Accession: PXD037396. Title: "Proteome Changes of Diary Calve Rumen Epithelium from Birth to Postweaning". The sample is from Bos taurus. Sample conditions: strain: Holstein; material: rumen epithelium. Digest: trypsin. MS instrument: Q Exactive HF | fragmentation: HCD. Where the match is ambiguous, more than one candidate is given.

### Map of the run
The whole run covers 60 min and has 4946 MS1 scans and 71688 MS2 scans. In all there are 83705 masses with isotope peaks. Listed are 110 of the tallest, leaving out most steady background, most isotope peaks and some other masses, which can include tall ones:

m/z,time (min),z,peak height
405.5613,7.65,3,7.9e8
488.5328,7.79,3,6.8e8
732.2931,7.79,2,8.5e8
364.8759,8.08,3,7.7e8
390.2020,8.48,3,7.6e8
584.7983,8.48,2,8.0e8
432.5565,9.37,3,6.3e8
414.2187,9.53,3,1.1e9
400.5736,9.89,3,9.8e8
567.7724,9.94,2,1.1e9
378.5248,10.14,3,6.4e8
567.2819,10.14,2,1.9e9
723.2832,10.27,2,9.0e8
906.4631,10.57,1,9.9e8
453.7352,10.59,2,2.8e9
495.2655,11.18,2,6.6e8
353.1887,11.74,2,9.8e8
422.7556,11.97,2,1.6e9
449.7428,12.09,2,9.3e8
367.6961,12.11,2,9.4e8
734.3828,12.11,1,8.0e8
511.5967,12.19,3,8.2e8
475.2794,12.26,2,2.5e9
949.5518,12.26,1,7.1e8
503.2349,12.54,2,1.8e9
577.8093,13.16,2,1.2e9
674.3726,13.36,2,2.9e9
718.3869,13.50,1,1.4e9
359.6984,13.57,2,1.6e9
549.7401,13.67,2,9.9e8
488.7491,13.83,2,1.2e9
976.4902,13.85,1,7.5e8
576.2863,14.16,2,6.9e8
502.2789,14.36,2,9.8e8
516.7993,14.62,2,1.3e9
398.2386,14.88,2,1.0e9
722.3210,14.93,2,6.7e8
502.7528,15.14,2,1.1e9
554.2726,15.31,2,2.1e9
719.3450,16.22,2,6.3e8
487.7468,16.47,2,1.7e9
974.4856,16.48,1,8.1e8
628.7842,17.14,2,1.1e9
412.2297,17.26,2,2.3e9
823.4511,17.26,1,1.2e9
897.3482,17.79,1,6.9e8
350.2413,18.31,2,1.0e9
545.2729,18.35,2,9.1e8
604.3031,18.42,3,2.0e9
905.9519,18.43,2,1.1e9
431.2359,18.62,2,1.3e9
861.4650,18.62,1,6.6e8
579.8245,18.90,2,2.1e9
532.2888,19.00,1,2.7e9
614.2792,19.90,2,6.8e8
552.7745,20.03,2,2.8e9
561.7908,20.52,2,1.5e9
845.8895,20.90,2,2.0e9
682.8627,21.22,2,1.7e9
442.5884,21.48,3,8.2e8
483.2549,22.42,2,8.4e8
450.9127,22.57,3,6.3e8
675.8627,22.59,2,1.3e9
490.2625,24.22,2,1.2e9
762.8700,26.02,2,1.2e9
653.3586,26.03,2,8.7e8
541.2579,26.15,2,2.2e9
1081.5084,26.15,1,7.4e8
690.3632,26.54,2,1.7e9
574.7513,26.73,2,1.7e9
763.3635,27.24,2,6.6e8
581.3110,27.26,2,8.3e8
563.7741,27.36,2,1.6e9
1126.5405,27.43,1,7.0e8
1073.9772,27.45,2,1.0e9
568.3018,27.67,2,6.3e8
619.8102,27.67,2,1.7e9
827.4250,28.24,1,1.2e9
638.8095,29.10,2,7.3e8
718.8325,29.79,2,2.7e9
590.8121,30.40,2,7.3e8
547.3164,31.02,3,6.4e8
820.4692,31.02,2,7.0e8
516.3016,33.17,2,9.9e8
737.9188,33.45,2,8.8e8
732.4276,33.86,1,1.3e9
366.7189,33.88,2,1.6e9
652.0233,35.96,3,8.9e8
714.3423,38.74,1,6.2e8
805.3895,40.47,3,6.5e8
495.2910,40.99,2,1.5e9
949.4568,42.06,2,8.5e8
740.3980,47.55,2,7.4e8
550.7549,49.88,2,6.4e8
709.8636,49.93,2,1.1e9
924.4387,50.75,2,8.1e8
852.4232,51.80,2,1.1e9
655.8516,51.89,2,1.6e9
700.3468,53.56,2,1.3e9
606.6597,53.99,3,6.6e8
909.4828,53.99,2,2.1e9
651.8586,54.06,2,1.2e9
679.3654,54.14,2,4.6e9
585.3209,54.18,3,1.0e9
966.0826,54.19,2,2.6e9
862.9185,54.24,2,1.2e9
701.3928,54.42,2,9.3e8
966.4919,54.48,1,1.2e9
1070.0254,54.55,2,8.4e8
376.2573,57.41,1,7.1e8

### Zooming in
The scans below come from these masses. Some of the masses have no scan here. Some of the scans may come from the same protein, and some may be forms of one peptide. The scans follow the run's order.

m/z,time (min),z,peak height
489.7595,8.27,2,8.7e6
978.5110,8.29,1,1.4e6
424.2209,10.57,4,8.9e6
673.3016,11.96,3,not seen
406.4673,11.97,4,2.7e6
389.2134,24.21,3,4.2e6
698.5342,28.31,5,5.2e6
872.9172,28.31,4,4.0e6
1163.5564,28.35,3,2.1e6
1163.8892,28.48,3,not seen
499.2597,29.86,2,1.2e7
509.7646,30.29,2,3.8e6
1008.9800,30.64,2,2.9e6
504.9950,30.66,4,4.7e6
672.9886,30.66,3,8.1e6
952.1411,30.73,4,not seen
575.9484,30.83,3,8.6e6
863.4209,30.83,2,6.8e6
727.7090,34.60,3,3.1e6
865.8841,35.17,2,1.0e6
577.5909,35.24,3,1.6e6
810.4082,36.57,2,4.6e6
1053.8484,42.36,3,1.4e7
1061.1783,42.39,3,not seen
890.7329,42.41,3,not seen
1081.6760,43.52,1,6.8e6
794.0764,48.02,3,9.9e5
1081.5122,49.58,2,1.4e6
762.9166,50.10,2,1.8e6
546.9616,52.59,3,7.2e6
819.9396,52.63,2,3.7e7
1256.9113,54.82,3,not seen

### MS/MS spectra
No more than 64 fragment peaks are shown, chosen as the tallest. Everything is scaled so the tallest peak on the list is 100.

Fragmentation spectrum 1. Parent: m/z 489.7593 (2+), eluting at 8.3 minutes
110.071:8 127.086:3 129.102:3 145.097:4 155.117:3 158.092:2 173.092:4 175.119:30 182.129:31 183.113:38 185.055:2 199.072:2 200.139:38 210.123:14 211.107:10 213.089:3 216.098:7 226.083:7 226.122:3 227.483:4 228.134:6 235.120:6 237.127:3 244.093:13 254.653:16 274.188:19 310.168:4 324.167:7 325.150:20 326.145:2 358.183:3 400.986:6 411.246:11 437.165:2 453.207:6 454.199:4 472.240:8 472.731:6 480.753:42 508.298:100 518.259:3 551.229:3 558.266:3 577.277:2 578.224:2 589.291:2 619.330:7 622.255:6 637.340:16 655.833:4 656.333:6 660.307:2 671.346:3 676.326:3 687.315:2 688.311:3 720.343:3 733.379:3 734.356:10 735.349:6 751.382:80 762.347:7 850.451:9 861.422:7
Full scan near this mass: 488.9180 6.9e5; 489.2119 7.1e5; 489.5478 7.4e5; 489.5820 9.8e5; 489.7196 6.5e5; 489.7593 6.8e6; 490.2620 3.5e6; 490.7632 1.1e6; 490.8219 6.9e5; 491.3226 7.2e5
Fragment ions:
y4 508.298
y6 751.382
parent-H2O++ 480.753
a2 200.139
y1 175.119
b3-NH3 325.150
y2 274.188
y5 637.340
y4++ 254.653
b2-H2O 210.123
int(NE) 244.093
y3 411.246
b2-NH3 211.107
y6-NH3 734.356
y7 850.451
immonium H 110.071
int(NE-H2O) 226.083
b3-H2O 324.167
y5-H2O 619.330
int(NE-CO) 216.098
b4-H2O 453.207
b2 228.134
int(PH) 235.120
y5-H2O++ 310.168
y6-H2O 733.379
b6-H2O 687.315
y1-NH3 158.092
Ranking:
#1 QVNEPHVR | 99%
Protein: Collagen alpha-1(VI) chain (COL6A1, E1BI98)

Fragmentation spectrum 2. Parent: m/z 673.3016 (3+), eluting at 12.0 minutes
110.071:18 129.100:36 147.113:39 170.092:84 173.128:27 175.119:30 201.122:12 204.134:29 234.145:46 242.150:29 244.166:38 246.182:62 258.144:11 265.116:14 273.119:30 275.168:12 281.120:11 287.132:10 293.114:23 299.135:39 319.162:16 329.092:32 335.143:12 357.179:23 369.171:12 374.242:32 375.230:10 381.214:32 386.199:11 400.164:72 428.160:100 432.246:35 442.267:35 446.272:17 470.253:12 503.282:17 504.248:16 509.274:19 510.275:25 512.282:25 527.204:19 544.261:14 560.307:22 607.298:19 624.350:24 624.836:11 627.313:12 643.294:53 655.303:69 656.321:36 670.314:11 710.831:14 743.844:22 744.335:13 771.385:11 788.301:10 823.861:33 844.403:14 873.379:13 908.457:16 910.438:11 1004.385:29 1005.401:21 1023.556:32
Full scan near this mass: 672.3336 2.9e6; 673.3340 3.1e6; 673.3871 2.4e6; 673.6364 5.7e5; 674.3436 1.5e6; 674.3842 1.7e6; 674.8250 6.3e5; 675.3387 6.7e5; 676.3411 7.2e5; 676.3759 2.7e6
Fragment ions:
y5 643.294
y13++ 823.861
b3 273.119
y1 175.119
y12++ 743.844
immonium H 110.071
y7 908.457
y4-NH3++ 265.116
y14++ 873.379
y11++ 670.314
y6++ 386.199
y6 771.385
Ranking:
#1 SGQVC[Carbamidomethyl]FSTQDHKPC[Carbamidomethyl]NPR | 99%
Protein: Protein phosphatase 1B (PPM1B, O62830)

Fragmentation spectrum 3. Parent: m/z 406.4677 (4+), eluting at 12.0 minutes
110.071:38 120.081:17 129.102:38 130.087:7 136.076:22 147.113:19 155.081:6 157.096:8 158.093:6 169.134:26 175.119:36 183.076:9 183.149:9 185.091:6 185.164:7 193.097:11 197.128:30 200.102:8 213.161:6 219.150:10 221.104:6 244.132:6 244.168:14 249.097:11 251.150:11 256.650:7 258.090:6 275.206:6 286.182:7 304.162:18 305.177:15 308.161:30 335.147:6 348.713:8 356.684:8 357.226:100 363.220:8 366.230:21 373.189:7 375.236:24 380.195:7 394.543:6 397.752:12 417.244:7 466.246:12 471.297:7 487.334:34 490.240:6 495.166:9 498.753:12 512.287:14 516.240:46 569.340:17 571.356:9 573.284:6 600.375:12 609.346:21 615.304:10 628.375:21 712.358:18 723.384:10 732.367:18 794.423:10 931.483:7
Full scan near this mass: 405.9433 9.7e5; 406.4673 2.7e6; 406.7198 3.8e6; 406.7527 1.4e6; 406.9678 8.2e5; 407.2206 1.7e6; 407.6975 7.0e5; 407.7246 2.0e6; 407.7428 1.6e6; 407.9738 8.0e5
Fragment ions:
y3-H2O 357.226
immonium H 110.071
y1 175.119
y3 375.236
y5 609.346
y5++ 305.177
y4 512.287
b9-H2O++ 498.753
y8++ 466.246
y7 794.423
y6 723.384
b2-NH3 183.076
b2 200.102
y8 931.483
y4++ 256.650
y1-NH3 158.093
y10+++ 394.543
Ranking:
#1 AQLEHLHANPHSLR | 99%
Protein: Ephrin type-A receptor 1 (EPHA1, A0A3Q1MJW2)

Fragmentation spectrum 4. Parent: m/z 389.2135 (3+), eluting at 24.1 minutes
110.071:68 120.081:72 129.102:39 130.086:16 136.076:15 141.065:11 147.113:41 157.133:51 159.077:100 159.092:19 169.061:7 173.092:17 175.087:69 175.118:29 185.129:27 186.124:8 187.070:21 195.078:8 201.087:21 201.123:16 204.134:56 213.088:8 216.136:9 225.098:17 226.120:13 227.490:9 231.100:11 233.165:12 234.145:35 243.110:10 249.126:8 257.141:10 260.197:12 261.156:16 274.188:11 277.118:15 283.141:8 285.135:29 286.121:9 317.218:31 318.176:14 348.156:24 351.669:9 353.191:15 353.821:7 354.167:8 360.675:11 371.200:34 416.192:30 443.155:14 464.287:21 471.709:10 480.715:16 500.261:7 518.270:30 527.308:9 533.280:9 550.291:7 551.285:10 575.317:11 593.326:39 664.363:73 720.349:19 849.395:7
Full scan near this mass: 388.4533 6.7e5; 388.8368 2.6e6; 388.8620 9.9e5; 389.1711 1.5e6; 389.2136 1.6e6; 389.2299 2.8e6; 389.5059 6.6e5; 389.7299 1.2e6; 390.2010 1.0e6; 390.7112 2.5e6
Fragment ions: nothing assigned
Ranking: no confident match

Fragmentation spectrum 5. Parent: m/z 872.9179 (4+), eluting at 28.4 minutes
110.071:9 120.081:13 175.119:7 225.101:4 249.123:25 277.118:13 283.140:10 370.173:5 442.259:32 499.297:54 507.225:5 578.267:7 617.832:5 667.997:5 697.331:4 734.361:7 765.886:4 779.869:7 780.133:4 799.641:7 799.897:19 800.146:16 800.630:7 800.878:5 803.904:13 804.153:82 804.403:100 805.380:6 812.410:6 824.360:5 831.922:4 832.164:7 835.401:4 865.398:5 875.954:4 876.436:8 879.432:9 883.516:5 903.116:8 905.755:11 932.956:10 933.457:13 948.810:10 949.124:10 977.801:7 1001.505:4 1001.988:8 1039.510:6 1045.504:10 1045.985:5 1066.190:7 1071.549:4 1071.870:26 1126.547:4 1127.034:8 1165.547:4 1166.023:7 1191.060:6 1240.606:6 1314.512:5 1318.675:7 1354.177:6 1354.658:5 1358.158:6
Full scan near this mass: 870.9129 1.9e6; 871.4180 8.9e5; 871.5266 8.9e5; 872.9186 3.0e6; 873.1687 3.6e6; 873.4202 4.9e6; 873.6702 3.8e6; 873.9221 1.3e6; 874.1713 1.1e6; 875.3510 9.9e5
Fragment ions:
y4 499.297
y7++ 442.259
a2 249.123
y15++ isotope 933.457
b2 277.118
immonium F 120.081
y15++ 932.956
int(PGQ) 283.140
immonium H 110.071
y1 175.119
int(PGQSHA) 578.267
y10++ 617.832
y7 883.516
int(PGQS) 370.173
y16+++ 667.997
y18++ 1126.547
y14++ 875.954
y16++ 1001.505
Ranking:
#1 FEPGQSHAGVVQYSHNQMQEHVDLRDPNIR | 90%
Protein: Collagen alpha-1(VI) chain (COL6A1, E1BI98)

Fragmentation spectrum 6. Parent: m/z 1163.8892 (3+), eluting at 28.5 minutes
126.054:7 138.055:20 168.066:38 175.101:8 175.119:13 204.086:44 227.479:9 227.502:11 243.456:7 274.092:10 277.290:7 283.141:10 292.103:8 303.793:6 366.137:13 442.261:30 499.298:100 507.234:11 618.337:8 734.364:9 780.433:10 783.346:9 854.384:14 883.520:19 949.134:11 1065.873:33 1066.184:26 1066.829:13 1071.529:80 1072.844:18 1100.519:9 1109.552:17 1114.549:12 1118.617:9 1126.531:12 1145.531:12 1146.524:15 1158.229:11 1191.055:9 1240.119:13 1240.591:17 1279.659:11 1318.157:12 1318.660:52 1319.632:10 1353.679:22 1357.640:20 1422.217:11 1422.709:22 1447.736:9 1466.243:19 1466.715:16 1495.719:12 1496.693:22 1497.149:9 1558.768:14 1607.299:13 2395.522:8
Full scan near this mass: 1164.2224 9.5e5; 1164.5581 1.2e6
Fragment ions:
y4 499.298
y28+++ 1071.529
y22++ isotope 1318.660
y7++ 442.261
y24++ isotope 1422.709
y23++ 1353.679
y7 883.520
b11 1109.552
b8 854.384
y20++ 1240.119
y1 175.119
y22++ 1318.157
y18++ 1126.531
y29+++ 1114.549
b26++ 1495.719
y24++ 1422.217
int(PGQSH) 507.234
int(PGQ) 283.141
b7 783.346
Ranking:
#1 FEPGQSHAGVVQYSHNQMQEHVDLRDPNIR with an M+1 precursor | 85%
Protein: Collagen alpha-1(VI) chain (COL6A1, E1BI98)

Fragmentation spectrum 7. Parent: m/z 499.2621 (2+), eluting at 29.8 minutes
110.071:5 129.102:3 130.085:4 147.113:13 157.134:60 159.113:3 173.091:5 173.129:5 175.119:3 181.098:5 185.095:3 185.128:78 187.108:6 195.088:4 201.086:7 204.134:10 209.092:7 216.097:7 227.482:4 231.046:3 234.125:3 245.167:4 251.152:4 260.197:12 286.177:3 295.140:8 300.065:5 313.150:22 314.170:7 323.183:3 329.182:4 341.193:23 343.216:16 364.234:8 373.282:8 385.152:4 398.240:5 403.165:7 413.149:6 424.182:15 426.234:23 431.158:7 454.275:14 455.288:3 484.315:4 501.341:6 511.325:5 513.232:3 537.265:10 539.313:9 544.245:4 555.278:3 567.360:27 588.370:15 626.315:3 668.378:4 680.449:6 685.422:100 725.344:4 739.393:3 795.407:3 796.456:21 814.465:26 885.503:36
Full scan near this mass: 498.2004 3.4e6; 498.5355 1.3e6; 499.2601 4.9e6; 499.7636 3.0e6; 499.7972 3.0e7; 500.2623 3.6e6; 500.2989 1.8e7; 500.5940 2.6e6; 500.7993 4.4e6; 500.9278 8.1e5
Fragment ions:
y5 567.360
y3 341.193
y4 454.275
y1 147.113
y2 204.134
b4 431.158
a4 403.165
y2-NH3 187.108
b4-H2O 413.149
y6 680.449
immonium H 110.071
b3-H2O 300.065
b5 544.245
y1-NH3 130.085
y3-H2O 323.183
y1-H2O 129.102
b2 231.046
Ranking:
#1 C[Pyro-carbamidomethyl]SSILIHGK | 75%
Protein: Sodium/potassium-transporting ATPase subunit alpha-1 (ATP1A1, Q08DA1), if the peptide is right

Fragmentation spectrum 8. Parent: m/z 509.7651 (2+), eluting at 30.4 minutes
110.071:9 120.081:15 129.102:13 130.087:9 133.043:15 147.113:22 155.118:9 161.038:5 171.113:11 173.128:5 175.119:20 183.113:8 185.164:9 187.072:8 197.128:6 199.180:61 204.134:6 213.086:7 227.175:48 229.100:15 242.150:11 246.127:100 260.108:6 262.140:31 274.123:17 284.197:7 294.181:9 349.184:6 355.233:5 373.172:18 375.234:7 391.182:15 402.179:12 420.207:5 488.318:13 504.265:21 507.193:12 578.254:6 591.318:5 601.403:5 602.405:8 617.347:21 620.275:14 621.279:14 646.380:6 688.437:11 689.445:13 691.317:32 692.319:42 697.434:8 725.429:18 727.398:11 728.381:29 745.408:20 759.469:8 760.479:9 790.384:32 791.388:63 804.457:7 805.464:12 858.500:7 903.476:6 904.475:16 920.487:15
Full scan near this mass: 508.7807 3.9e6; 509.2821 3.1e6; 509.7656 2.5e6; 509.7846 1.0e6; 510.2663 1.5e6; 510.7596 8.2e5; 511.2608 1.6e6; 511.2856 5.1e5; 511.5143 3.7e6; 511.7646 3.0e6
Fragment ions:
a2 246.127
y2 262.140
y6-NH3 728.381
y1 147.113
y5 617.347
y4 504.265
y6 745.408
y3-H2O 373.172
b2 274.123
y3 391.182
a1 133.043
y1-H2O 129.102
b3 402.179
y6-H2O 727.398
y1-NH3 130.087
y7 858.500
int(LQL) 355.233
Ranking:
#1 C[Carbamidomethyl]LQLLEDK | 99%
Protein: Glutathione S-transferase theta 2 (GSTT2, A0ABI0P3R2)

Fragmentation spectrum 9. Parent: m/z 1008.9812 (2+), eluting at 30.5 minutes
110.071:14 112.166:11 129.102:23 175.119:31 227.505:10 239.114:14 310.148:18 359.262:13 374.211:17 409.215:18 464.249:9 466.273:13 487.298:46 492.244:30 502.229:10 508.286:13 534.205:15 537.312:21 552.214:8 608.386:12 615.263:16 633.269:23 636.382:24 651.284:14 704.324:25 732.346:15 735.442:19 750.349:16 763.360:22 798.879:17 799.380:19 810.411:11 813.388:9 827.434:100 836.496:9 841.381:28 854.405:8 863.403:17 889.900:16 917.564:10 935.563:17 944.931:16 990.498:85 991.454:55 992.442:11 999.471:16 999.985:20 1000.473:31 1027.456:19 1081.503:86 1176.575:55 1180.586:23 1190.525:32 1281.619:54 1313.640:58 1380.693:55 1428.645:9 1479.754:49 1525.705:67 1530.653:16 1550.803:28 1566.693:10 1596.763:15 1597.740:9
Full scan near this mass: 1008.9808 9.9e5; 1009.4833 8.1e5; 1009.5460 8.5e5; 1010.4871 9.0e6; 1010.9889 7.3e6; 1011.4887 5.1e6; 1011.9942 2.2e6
Fragment ions:
y7 827.434
y8 990.498
y12 1525.705
y10 1313.640
y9 1176.575
y4 487.298
b9 1190.525
parent-NH3++ 1000.473
y1 175.119
b4 492.244
b7 841.381
b6 704.324
y12++ 763.360
parent-H2O++ 999.985
y13++ isotope 799.380
b8 1027.456
y13++ 798.879
y3 374.211
y14++ 863.403
a8 999.471
y15++ 944.931
b12 1530.653
y13 1596.763
immonium H 110.071
y7-NH3 810.411
y11 1428.645
a7 813.388
a4 464.249
y14-H2O++ 854.405
Ranking:
#1 KYEAPDHWYPQDLQAR | 99%
Protein: Glutathione S-transferase theta 2 (GSTT2, A0ABI0P3R2)

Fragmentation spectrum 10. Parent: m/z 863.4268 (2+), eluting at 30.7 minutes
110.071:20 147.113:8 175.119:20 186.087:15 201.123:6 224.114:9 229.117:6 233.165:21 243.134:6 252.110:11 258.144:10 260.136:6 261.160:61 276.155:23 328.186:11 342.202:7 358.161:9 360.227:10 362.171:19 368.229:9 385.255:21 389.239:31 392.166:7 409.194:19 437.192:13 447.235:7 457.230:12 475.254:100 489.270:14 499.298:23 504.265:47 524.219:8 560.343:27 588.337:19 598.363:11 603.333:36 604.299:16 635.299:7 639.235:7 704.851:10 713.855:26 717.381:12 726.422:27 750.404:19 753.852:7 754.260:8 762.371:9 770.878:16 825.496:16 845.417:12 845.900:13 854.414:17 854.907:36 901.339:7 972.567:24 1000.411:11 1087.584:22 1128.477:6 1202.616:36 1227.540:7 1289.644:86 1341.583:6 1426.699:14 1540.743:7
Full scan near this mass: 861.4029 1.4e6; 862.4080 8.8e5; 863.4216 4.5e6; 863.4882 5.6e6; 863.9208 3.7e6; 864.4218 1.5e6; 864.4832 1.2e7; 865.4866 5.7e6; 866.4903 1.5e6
Fragment ions:
y11 1289.644
parent-NH3++ 854.907
y10 1202.616
y6 726.422
y12++ 713.855
y8 972.567
y4 499.298
y9 1087.584
y3 385.255
y1 175.119
immonium H 110.071
int(DFV) 362.171
a4 409.194
parent-H2O++ 854.414
y13++ 770.878
y7 825.496
b2 186.087
y12 1426.699
b4 437.192
b9 1000.411
y5 598.363
int(NH) 252.110
y12-H2O++ 704.851
int(NH-CO) 224.114
y3-NH3 368.229
y13-NH3++ 762.371
b5 524.219
y13 1540.743
b8 901.339
b11 1227.540
b12 1341.583
b10 1128.477
Ranking:
#1 GQNHSDDFVQVNPLR | 90%
Protein: Glutathione S-transferase theta 2 (GSTT2, A0ABI0P3R2)

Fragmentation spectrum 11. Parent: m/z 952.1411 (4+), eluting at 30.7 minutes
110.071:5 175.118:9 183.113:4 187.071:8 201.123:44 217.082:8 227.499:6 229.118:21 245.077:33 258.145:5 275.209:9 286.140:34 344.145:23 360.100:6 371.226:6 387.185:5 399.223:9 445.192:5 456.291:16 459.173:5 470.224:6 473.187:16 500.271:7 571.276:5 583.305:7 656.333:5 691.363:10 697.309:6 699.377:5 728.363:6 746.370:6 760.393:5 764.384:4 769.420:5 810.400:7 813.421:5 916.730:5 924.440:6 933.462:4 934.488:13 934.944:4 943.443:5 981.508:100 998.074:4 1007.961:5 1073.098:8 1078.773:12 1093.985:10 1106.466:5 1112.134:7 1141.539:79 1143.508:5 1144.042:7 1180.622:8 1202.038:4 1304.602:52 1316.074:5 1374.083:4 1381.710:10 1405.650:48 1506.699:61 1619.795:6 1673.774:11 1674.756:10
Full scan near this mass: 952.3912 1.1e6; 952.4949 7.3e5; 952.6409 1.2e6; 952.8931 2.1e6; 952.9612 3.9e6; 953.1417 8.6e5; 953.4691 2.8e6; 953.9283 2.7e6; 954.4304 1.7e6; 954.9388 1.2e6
Fragment ions:
a2 201.123
b3 344.145
b2 229.118
b4 473.187
y28+++ 1078.773
y19++ 1093.985
y12++ 691.363
y12 1381.710
y2 275.209
int(DED) 360.100
y20++ 1143.508
y17++ 1007.961
y5 656.333
int(DEVD) 459.173
y23++ 1316.074
immonium H 110.071
a4 445.192
y6 769.420
Ranking:
#1 DLDEVDEDEDDDDVGDHDEDHPGMEVVLHEDKK | 90%
Protein: 116 kDa U5 small nuclear ribonucleoprotein component (EFTUD2, A4FUD3)

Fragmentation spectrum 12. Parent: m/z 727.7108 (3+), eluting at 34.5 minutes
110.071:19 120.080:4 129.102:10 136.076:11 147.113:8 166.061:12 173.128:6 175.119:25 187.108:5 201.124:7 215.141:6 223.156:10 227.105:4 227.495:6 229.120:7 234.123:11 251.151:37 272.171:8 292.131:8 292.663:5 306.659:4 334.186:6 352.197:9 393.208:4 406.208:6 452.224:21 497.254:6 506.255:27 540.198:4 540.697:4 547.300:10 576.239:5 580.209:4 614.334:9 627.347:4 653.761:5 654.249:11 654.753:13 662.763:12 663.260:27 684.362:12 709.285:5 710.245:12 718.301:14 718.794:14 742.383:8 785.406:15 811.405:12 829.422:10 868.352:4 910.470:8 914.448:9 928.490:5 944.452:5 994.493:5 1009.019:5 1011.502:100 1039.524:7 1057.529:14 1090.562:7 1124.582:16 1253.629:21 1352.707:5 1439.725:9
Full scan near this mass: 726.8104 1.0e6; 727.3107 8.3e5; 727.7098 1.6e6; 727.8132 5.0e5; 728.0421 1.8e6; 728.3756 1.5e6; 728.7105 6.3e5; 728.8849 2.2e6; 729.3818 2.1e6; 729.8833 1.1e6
Fragment ions:
y8 1011.502
b2 251.151
y8++ 506.255
y1 175.119
y10 1253.629
immonium H 110.071
y9 1124.582
y6 785.406
b9 1057.529
y5 684.362
b7-H2O 811.405
immonium Y 136.076
b7 829.422
a2 223.156
y4 547.300
b3 352.197
y12 1439.725
y7 914.448
b5 614.334
int(YQ) 292.131
b6 742.383
b8-H2O 910.470
int(TV) 201.124
b9-H2O 1039.524
int(VE) 229.120
b3-H2O 334.186
b7-H2O++ 406.208
int(TV-CO) 173.128
y8-H2O++ 497.254
int(SV) 187.108
b8 928.490
y11 1352.707
y6++ 393.208
int(PE) 227.105
Ranking:
#1 LHTVYQSVELPETHQMLR | 99%
Protein: Short-chain specific acyl-CoA dehydrogenase, mitochondrial (ACADS, Q3ZBF6)

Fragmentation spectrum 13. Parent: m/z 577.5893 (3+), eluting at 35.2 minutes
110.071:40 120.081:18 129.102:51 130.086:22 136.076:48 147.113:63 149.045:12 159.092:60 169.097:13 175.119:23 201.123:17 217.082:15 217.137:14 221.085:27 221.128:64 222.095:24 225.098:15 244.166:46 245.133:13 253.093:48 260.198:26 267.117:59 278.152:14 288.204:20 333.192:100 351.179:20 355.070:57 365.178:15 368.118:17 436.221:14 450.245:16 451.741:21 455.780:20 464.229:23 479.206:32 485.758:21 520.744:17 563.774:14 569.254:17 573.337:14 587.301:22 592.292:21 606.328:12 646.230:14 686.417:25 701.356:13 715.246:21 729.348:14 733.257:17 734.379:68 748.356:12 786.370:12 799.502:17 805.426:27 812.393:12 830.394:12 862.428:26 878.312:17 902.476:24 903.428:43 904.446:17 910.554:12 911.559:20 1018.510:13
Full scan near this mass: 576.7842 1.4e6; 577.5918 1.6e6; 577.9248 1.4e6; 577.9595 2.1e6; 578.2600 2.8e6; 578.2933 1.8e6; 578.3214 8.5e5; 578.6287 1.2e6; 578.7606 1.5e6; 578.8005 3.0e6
Fragment ions:
y6 734.379
a2 267.117
immonium Y 136.076
immonium H 110.071
y7 862.428
y1 175.119
y5 587.301
immonium F 120.081
y4 450.245
y9 1018.510
Ranking:
#1 MYSTDDGVQFHAFGR | 90%
Protein: 116 kDa U5 small nuclear ribonucleoprotein component (EFTUD2, A4FUD3)
Likely co-fragmented peptide: DHDMFSYIK/2 at m/z 578.26, with y1 147.113, b2 253.093, y2 260.198, b3 368.118, b5 646.230, b6 733.257, y7 903.428

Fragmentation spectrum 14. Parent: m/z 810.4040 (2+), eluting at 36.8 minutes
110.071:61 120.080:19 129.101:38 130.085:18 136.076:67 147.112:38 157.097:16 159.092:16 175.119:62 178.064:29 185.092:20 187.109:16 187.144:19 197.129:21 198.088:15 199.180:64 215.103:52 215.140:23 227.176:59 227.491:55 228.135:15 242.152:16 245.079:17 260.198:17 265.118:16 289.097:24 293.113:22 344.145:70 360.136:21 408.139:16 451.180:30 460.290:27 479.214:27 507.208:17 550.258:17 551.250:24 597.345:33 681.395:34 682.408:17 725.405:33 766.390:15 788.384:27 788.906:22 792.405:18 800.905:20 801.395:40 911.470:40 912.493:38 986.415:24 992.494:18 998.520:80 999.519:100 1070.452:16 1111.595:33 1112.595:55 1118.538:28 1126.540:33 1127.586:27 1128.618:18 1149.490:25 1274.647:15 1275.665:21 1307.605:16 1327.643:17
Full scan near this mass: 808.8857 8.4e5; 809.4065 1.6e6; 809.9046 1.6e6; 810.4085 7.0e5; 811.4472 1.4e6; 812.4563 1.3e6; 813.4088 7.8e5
Fragment ions:
y8 isotope 999.519
y8 998.520
b3 344.145
immonium Y 136.076
y1 175.119
immonium H 110.071
y9 isotope 1112.595
b2 215.103
y9 1111.595
y6 725.405
y5 597.345
y4 460.290
a4 479.214
b4 507.208
int(DEY) 408.139
immonium W 159.092
a2 187.109
Ranking:
#1 VDEYLSWQHTALR with an M+2 precursor | 99%
Protein: Glutathione S-transferase theta 2 (GSTT2, A0ABI0P3R2)

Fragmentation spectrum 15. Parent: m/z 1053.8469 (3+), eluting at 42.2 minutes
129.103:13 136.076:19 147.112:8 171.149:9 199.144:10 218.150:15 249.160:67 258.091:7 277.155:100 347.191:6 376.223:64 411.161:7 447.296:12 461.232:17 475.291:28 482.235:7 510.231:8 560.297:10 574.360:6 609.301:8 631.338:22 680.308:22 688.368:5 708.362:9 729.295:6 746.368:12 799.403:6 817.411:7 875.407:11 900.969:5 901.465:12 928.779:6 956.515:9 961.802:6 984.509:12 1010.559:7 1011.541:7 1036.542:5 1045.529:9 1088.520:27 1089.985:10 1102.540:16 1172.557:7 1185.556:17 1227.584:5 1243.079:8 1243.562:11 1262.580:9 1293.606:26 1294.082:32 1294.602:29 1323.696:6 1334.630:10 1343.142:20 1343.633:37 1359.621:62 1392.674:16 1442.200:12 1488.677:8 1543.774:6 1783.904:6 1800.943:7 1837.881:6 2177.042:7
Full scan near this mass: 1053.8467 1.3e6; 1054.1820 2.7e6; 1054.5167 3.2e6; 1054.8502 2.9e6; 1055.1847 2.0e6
Fragment ions:
b2 277.155
a2 249.160
b3 376.223
y13 1359.621
y25++ isotope 1343.633
b4 475.291
y20++ 1088.520
y24++ 1293.606
y13++ 680.308
y6 631.338
y25++ 1343.142
immonium Y 136.076
y4 461.232
y22++ 1185.556
y26++ 1392.674
y11 1102.540
y2 218.150
y1-H2O 129.103
b9 984.509
y7 746.368
a4 447.296
y27++ 1442.200
y8 875.407
y25-NH3++ 1334.630
int(VV) 199.144
y5 560.297
int(VV-CO) 171.149
a9 956.515
y10 1045.529
y12 1262.580
y23++ 1243.079
y14 1488.677
y1 147.112
b16 1800.943
int(PC[Carbamidomethyl]) 258.091
int(TDGH) 411.161
b12 1323.696
y27+++ 961.802
y26+++ 928.779
b14 1543.774
b5 574.360
b16-NH3 1783.904
y3 347.191
b16++ 900.969
int(PLEGYK) 688.368
Ranking:
#1 YLVVVTDGHPLEGYKEPC[Carbamidomethyl]GGLEDAVNEAK | 99%
Protein: Collagen alpha-1(VI) chain (COL6A1, E1BI98)

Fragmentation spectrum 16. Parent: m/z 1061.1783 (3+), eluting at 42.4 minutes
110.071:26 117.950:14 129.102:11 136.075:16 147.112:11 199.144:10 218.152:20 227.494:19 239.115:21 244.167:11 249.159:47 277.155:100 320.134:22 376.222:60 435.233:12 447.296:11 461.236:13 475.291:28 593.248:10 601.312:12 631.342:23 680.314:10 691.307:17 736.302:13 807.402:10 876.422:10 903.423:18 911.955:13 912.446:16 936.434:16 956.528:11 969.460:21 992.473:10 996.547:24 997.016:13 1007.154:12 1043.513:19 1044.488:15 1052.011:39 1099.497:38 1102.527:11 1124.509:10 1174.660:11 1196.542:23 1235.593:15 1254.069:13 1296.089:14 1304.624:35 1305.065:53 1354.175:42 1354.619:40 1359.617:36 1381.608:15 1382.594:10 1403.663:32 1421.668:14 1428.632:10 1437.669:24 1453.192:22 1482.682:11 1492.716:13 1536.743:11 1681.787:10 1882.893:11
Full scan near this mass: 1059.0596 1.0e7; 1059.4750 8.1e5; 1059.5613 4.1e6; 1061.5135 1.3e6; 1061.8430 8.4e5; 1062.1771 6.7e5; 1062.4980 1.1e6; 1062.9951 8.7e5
Fragment ions:
b2 277.155
b3 376.222
a2 249.159
y20++ 1099.497
y13 1359.617
y26++ 1403.663
b4 475.291
immonium H 110.071
y22++ 1196.542
y6 631.342
y27++ 1453.192
y2 218.152
b16-NH3++ 903.423
immonium Y 136.075
y24-NH3++ 1296.089
y23++ 1254.069
y4 461.236
b16++ 911.955
y1-H2O 129.102
b27++ 1482.682
y11 1102.527
y1 147.112
a4 447.296
y13++ 680.314
int(VV) 199.144
Ranking:
#1 YLVVVTDGHPLEGYKEPC[Carbamidomethyl]GGLEDAVNEAK with a sodium ion in place of a proton (+21.982 Da) (unlocalised) | 40%
Protein: Collagen alpha-1(VI) chain (COL6A1, E1BI98), if the peptide is right

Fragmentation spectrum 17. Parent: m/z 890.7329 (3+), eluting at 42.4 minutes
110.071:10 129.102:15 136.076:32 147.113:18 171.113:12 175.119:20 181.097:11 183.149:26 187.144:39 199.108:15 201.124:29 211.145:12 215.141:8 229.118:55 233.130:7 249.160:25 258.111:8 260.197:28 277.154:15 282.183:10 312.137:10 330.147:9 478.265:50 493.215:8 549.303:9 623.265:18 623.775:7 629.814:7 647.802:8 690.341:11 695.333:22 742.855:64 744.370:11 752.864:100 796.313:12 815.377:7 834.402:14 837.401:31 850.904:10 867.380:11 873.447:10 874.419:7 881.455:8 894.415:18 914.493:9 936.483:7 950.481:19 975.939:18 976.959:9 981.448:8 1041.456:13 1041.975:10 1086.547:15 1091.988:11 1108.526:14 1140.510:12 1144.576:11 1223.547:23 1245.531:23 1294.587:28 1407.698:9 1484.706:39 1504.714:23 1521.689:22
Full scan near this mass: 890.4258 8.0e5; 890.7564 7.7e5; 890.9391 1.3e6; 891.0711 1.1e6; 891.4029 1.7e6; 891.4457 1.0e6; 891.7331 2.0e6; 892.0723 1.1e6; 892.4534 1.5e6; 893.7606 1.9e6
Fragment ions: nothing assigned
Ranking: not identified

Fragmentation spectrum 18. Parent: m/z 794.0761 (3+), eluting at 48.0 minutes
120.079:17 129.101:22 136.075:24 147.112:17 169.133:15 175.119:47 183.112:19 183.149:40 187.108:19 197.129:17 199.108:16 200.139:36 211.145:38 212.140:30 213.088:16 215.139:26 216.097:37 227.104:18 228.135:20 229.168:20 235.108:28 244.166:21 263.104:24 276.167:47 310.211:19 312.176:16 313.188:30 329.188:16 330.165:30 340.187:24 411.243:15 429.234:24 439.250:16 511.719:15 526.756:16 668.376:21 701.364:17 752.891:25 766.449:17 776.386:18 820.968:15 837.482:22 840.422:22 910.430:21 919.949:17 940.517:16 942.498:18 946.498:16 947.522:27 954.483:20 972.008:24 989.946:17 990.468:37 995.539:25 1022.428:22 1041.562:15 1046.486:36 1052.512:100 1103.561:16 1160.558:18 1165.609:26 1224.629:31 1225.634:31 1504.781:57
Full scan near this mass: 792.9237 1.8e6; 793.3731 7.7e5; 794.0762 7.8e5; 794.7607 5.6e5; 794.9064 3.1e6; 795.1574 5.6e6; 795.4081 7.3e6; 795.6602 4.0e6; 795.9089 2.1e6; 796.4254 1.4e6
Fragment ions:
y1 175.119
b3 330.165
b2 215.139
b4 429.234
y7 837.482
b2-H2O 197.129
y6 766.449
y2 312.176
y3 411.243
Ranking:
#1 LTDVILEADQNDSQALELVHR with an M+1 precursor | 55%
#2 LTDVILEADQN[Deamidated]DSQALELVHR | 15%
#3 LTDVILEADQNDSQ[Deamidated]ALELVHR | 10%
#4 LTDVILEADQ[Deamidated]NDSQALELVHR | 5%
Deamidation and a 13C precursor both add about 1 Da.
Protein: Inositol-tetrakisphosphate 1-kinase (ITPK1, P0C0T1)

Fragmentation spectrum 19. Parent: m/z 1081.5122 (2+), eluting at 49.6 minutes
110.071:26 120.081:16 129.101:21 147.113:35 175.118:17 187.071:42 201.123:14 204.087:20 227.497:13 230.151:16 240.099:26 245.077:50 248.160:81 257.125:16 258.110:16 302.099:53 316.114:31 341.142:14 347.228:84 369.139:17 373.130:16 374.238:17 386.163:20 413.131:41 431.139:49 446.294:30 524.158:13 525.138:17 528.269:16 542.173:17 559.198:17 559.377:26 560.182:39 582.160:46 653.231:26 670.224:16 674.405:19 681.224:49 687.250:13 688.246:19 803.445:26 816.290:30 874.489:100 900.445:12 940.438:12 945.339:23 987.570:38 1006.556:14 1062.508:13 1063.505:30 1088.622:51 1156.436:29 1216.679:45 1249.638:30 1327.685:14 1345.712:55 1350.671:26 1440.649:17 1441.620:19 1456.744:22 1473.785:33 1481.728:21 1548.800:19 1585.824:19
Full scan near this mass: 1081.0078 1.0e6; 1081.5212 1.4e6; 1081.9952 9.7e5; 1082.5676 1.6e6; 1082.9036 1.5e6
Fragment ions: nothing assigned
Ranking: unknown

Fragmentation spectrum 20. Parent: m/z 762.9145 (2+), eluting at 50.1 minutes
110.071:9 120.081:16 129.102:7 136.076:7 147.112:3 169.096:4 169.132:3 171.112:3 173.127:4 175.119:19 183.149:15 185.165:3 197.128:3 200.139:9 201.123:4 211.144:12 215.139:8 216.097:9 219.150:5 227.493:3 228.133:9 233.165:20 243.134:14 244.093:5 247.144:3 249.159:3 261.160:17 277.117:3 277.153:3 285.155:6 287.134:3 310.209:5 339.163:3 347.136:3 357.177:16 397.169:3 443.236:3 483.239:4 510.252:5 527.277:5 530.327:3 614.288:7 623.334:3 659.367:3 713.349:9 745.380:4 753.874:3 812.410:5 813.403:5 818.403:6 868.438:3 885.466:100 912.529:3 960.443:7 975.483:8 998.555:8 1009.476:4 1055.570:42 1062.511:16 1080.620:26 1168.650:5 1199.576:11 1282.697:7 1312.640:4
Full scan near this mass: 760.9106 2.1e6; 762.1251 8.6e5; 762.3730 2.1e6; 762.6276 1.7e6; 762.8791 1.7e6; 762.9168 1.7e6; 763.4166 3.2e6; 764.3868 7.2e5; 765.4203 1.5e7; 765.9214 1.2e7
Fragment ions:
y7 885.466
y9 1055.570
y1 175.119
b3 357.177
int(IP-CO) 183.149
b2 243.134
int(IP) 211.144
int(NL) 228.133
int(NL-CO) 200.139
int(EN-CO) 216.097
y8 998.555
a2 215.139
y11 1282.697
int(NLG) 285.155
b5 527.277
y10 1168.650
b5-NH3 510.252
int(EN) 244.093
y5 659.367
y7-NH3 868.438
b6-NH3 623.334
y7++ 443.236
y4 530.327
b3-H2O 339.163
int(LG) 171.112
Ranking:
#1 LENLGIPEEELLR | 99%
Protein: Protein Dr1 (DR1, Q2KJ19)

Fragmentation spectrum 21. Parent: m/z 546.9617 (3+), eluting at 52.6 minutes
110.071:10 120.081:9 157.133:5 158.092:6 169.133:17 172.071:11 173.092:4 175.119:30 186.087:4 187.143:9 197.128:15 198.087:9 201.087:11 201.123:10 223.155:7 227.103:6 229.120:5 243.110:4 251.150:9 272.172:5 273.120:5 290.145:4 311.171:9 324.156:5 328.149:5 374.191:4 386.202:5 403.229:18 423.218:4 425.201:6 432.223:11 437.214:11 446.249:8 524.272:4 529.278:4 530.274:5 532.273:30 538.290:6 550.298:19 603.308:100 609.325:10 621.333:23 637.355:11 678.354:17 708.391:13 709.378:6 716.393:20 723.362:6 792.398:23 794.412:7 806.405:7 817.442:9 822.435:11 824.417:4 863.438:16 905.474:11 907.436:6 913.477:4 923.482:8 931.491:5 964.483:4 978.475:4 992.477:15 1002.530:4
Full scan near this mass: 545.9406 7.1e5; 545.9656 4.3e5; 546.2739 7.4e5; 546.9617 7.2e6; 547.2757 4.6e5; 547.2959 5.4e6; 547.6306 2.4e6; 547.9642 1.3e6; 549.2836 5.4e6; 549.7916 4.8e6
Fragment ions:
y5 603.308
y1 175.119
y4 532.273
y6 716.393
y3 403.229
a2 169.133
b2 197.128
b7 708.391
b8 822.435
int(AE) 201.087
b9-H2O 905.474
b6 637.355
int(PPETLA) 609.325
int(LD-CO) 201.123
y7 817.442
b9 923.482
int(PE) 227.103
int(PPETL) 538.290
int(PPET) 425.201
y1-NH3 158.092
int(PET) 328.149
int(LD) 229.120
int(PPE) 324.156
y8 931.491
y2-NH3 273.120
y3-NH3 386.202
int(AE-CO) 173.092
y2 290.145
int(AN) 186.087
b5 524.272
y8-H2O 913.477
Ranking:
#1 VPPETLANTLAELDR | 99%
Protein: Glutathione S-transferase theta 2 (GSTT2, A0ABI0P3R2)

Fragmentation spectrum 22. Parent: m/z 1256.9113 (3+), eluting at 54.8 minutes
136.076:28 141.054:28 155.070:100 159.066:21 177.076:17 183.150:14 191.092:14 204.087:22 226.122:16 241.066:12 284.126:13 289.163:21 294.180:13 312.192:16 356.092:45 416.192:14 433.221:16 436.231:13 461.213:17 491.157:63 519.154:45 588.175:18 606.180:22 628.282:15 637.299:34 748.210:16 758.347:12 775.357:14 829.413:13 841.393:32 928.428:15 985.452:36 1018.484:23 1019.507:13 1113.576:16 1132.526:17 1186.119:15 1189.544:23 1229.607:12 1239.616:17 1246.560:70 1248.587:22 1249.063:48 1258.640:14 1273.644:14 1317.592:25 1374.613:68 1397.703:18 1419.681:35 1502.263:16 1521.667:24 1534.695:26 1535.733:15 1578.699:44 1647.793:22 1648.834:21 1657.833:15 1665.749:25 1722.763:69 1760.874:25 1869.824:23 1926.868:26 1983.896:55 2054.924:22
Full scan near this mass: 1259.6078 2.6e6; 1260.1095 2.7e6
Fragment ions:
a4 491.157
b3 356.092
b4 519.154
y14 1419.681
immonium Y 136.076
y15 1534.695
y17 1760.874
y9 1018.484
b5 606.180
y16 1647.793
b5-H2O 588.175
b6-H2O 748.210
int(PIT) 312.192
y29++ 1502.263
y23++ 1186.119
int(PIT-H2O) 294.180
y24++ 1229.607
b2 241.066
Ranking:
#1 C[Pyro-carbamidomethyl]PDYSC[Carbamidomethyl]PITFSSPADITILLDGSASVGSHNFDITK | 40%
Protein: Collagen alpha-1(VI) chain (COL6A1, E1BI98), if the peptide is right

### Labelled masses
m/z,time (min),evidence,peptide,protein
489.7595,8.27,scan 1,QVNEPHVR,COL6A1
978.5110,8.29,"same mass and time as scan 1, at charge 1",QVNEPHVR,COL6A1
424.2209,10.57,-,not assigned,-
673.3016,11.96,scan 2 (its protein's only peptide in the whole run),SGQVC[Carbamidomethyl]FSTQDHKPC[Carbamidomethyl]NPR,PPM1B (rests on one peptide)
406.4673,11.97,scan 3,AQLEHLHANPHSLR,EPHA1
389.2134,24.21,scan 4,not assigned,-
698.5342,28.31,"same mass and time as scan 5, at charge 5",FEPGQSHAGVVQYSHNQMQEHVDLRDPNIR,COL6A1
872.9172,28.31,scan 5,FEPGQSHAGVVQYSHNQMQEHVDLRDPNIR,COL6A1
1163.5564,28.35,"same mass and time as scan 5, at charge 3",FEPGQSHAGVVQYSHNQMQEHVDLRDPNIR,COL6A1
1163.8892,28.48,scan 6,FEPGQSHAGVVQYSHNQMQEHVDLRDPNIR with an M+1 precursor,COL6A1
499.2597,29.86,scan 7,C[Pyro-carbamidomethyl]SSILIHGK (uncertain),"ATP1A1, if the peptide is right"
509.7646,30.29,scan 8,C[Carbamidomethyl]LQLLEDK,GSTT2
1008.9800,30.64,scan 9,KYEAPDHWYPQDLQAR,GSTT2
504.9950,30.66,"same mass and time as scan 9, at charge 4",KYEAPDHWYPQDLQAR,GSTT2
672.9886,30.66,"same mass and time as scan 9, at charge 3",KYEAPDHWYPQDLQAR,GSTT2
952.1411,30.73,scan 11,DLDEVDEDEDDDDVGDHDEDHPGMEVVLHEDKK,EFTUD2
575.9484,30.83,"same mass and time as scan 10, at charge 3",GQNHSDDFVQVNPLR,GSTT2
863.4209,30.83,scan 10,GQNHSDDFVQVNPLR,GSTT2
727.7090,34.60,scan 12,LHTVYQSVELPETHQMLR,ACADS
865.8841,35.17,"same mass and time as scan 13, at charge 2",MYSTDDGVQFHAFGR,EFTUD2
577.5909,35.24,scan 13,MYSTDDGVQFHAFGR,EFTUD2
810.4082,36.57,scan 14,VDEYLSWQHTALR with an M+2 precursor,GSTT2
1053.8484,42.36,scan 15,YLVVVTDGHPLEGYKEPC[Carbamidomethyl]GGLEDAVNEAK,COL6A1
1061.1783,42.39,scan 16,"YLVVVTDGHPLEGYKEPC[Carbamidomethyl]GGLEDAVNEAK and a sodium ion in place of a proton (+21.982 Da), position not fixed by the fragments (only a guess)","COL6A1, if the peptide is right"
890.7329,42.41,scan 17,not assigned,-
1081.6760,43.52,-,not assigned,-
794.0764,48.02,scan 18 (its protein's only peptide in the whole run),LTDVILEADQNDSQALELVHR with an M+1 precursor (uncertain),ITPK1 (rests on one peptide)
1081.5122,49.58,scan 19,not assigned,-
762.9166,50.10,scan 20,LENLGIPEEELLR,DR1
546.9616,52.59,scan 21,VPPETLANTLAELDR,GSTT2
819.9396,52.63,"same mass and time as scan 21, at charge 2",VPPETLANTLAELDR,GSTT2
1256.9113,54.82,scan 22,C[Pyro-carbamidomethyl]PDYSC[Carbamidomethyl]PITFSSPADITILLDGSASVGSHNFDITK (only a guess),"COL6A1, if the peptide is right"

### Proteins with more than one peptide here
- Scans 1, 5, 6 and 15: 3 peptides of Collagen alpha-1(VI) chain (COL6A1, E1BI98). These scans cover residues 152-180, 653-682 and 976-983 of its 1027 residues. Scans 16 and 22 may belong here too.
- Scans 8, 9, 10, 14 and 21: 5 peptides of Glutathione S-transferase theta 2 (GSTT2, A0ABI0P3R2). These scans cover residues 80-94, 119-134, 137-149 and 170-192 of its 300 residues.
- Scans 11 and 13: 2 peptides of 116 kDa U5 small nuclear ribonucleoprotein component (EFTUD2, A4FUD3). These scans cover residues 32-64 and 481-495 of its 972 residues.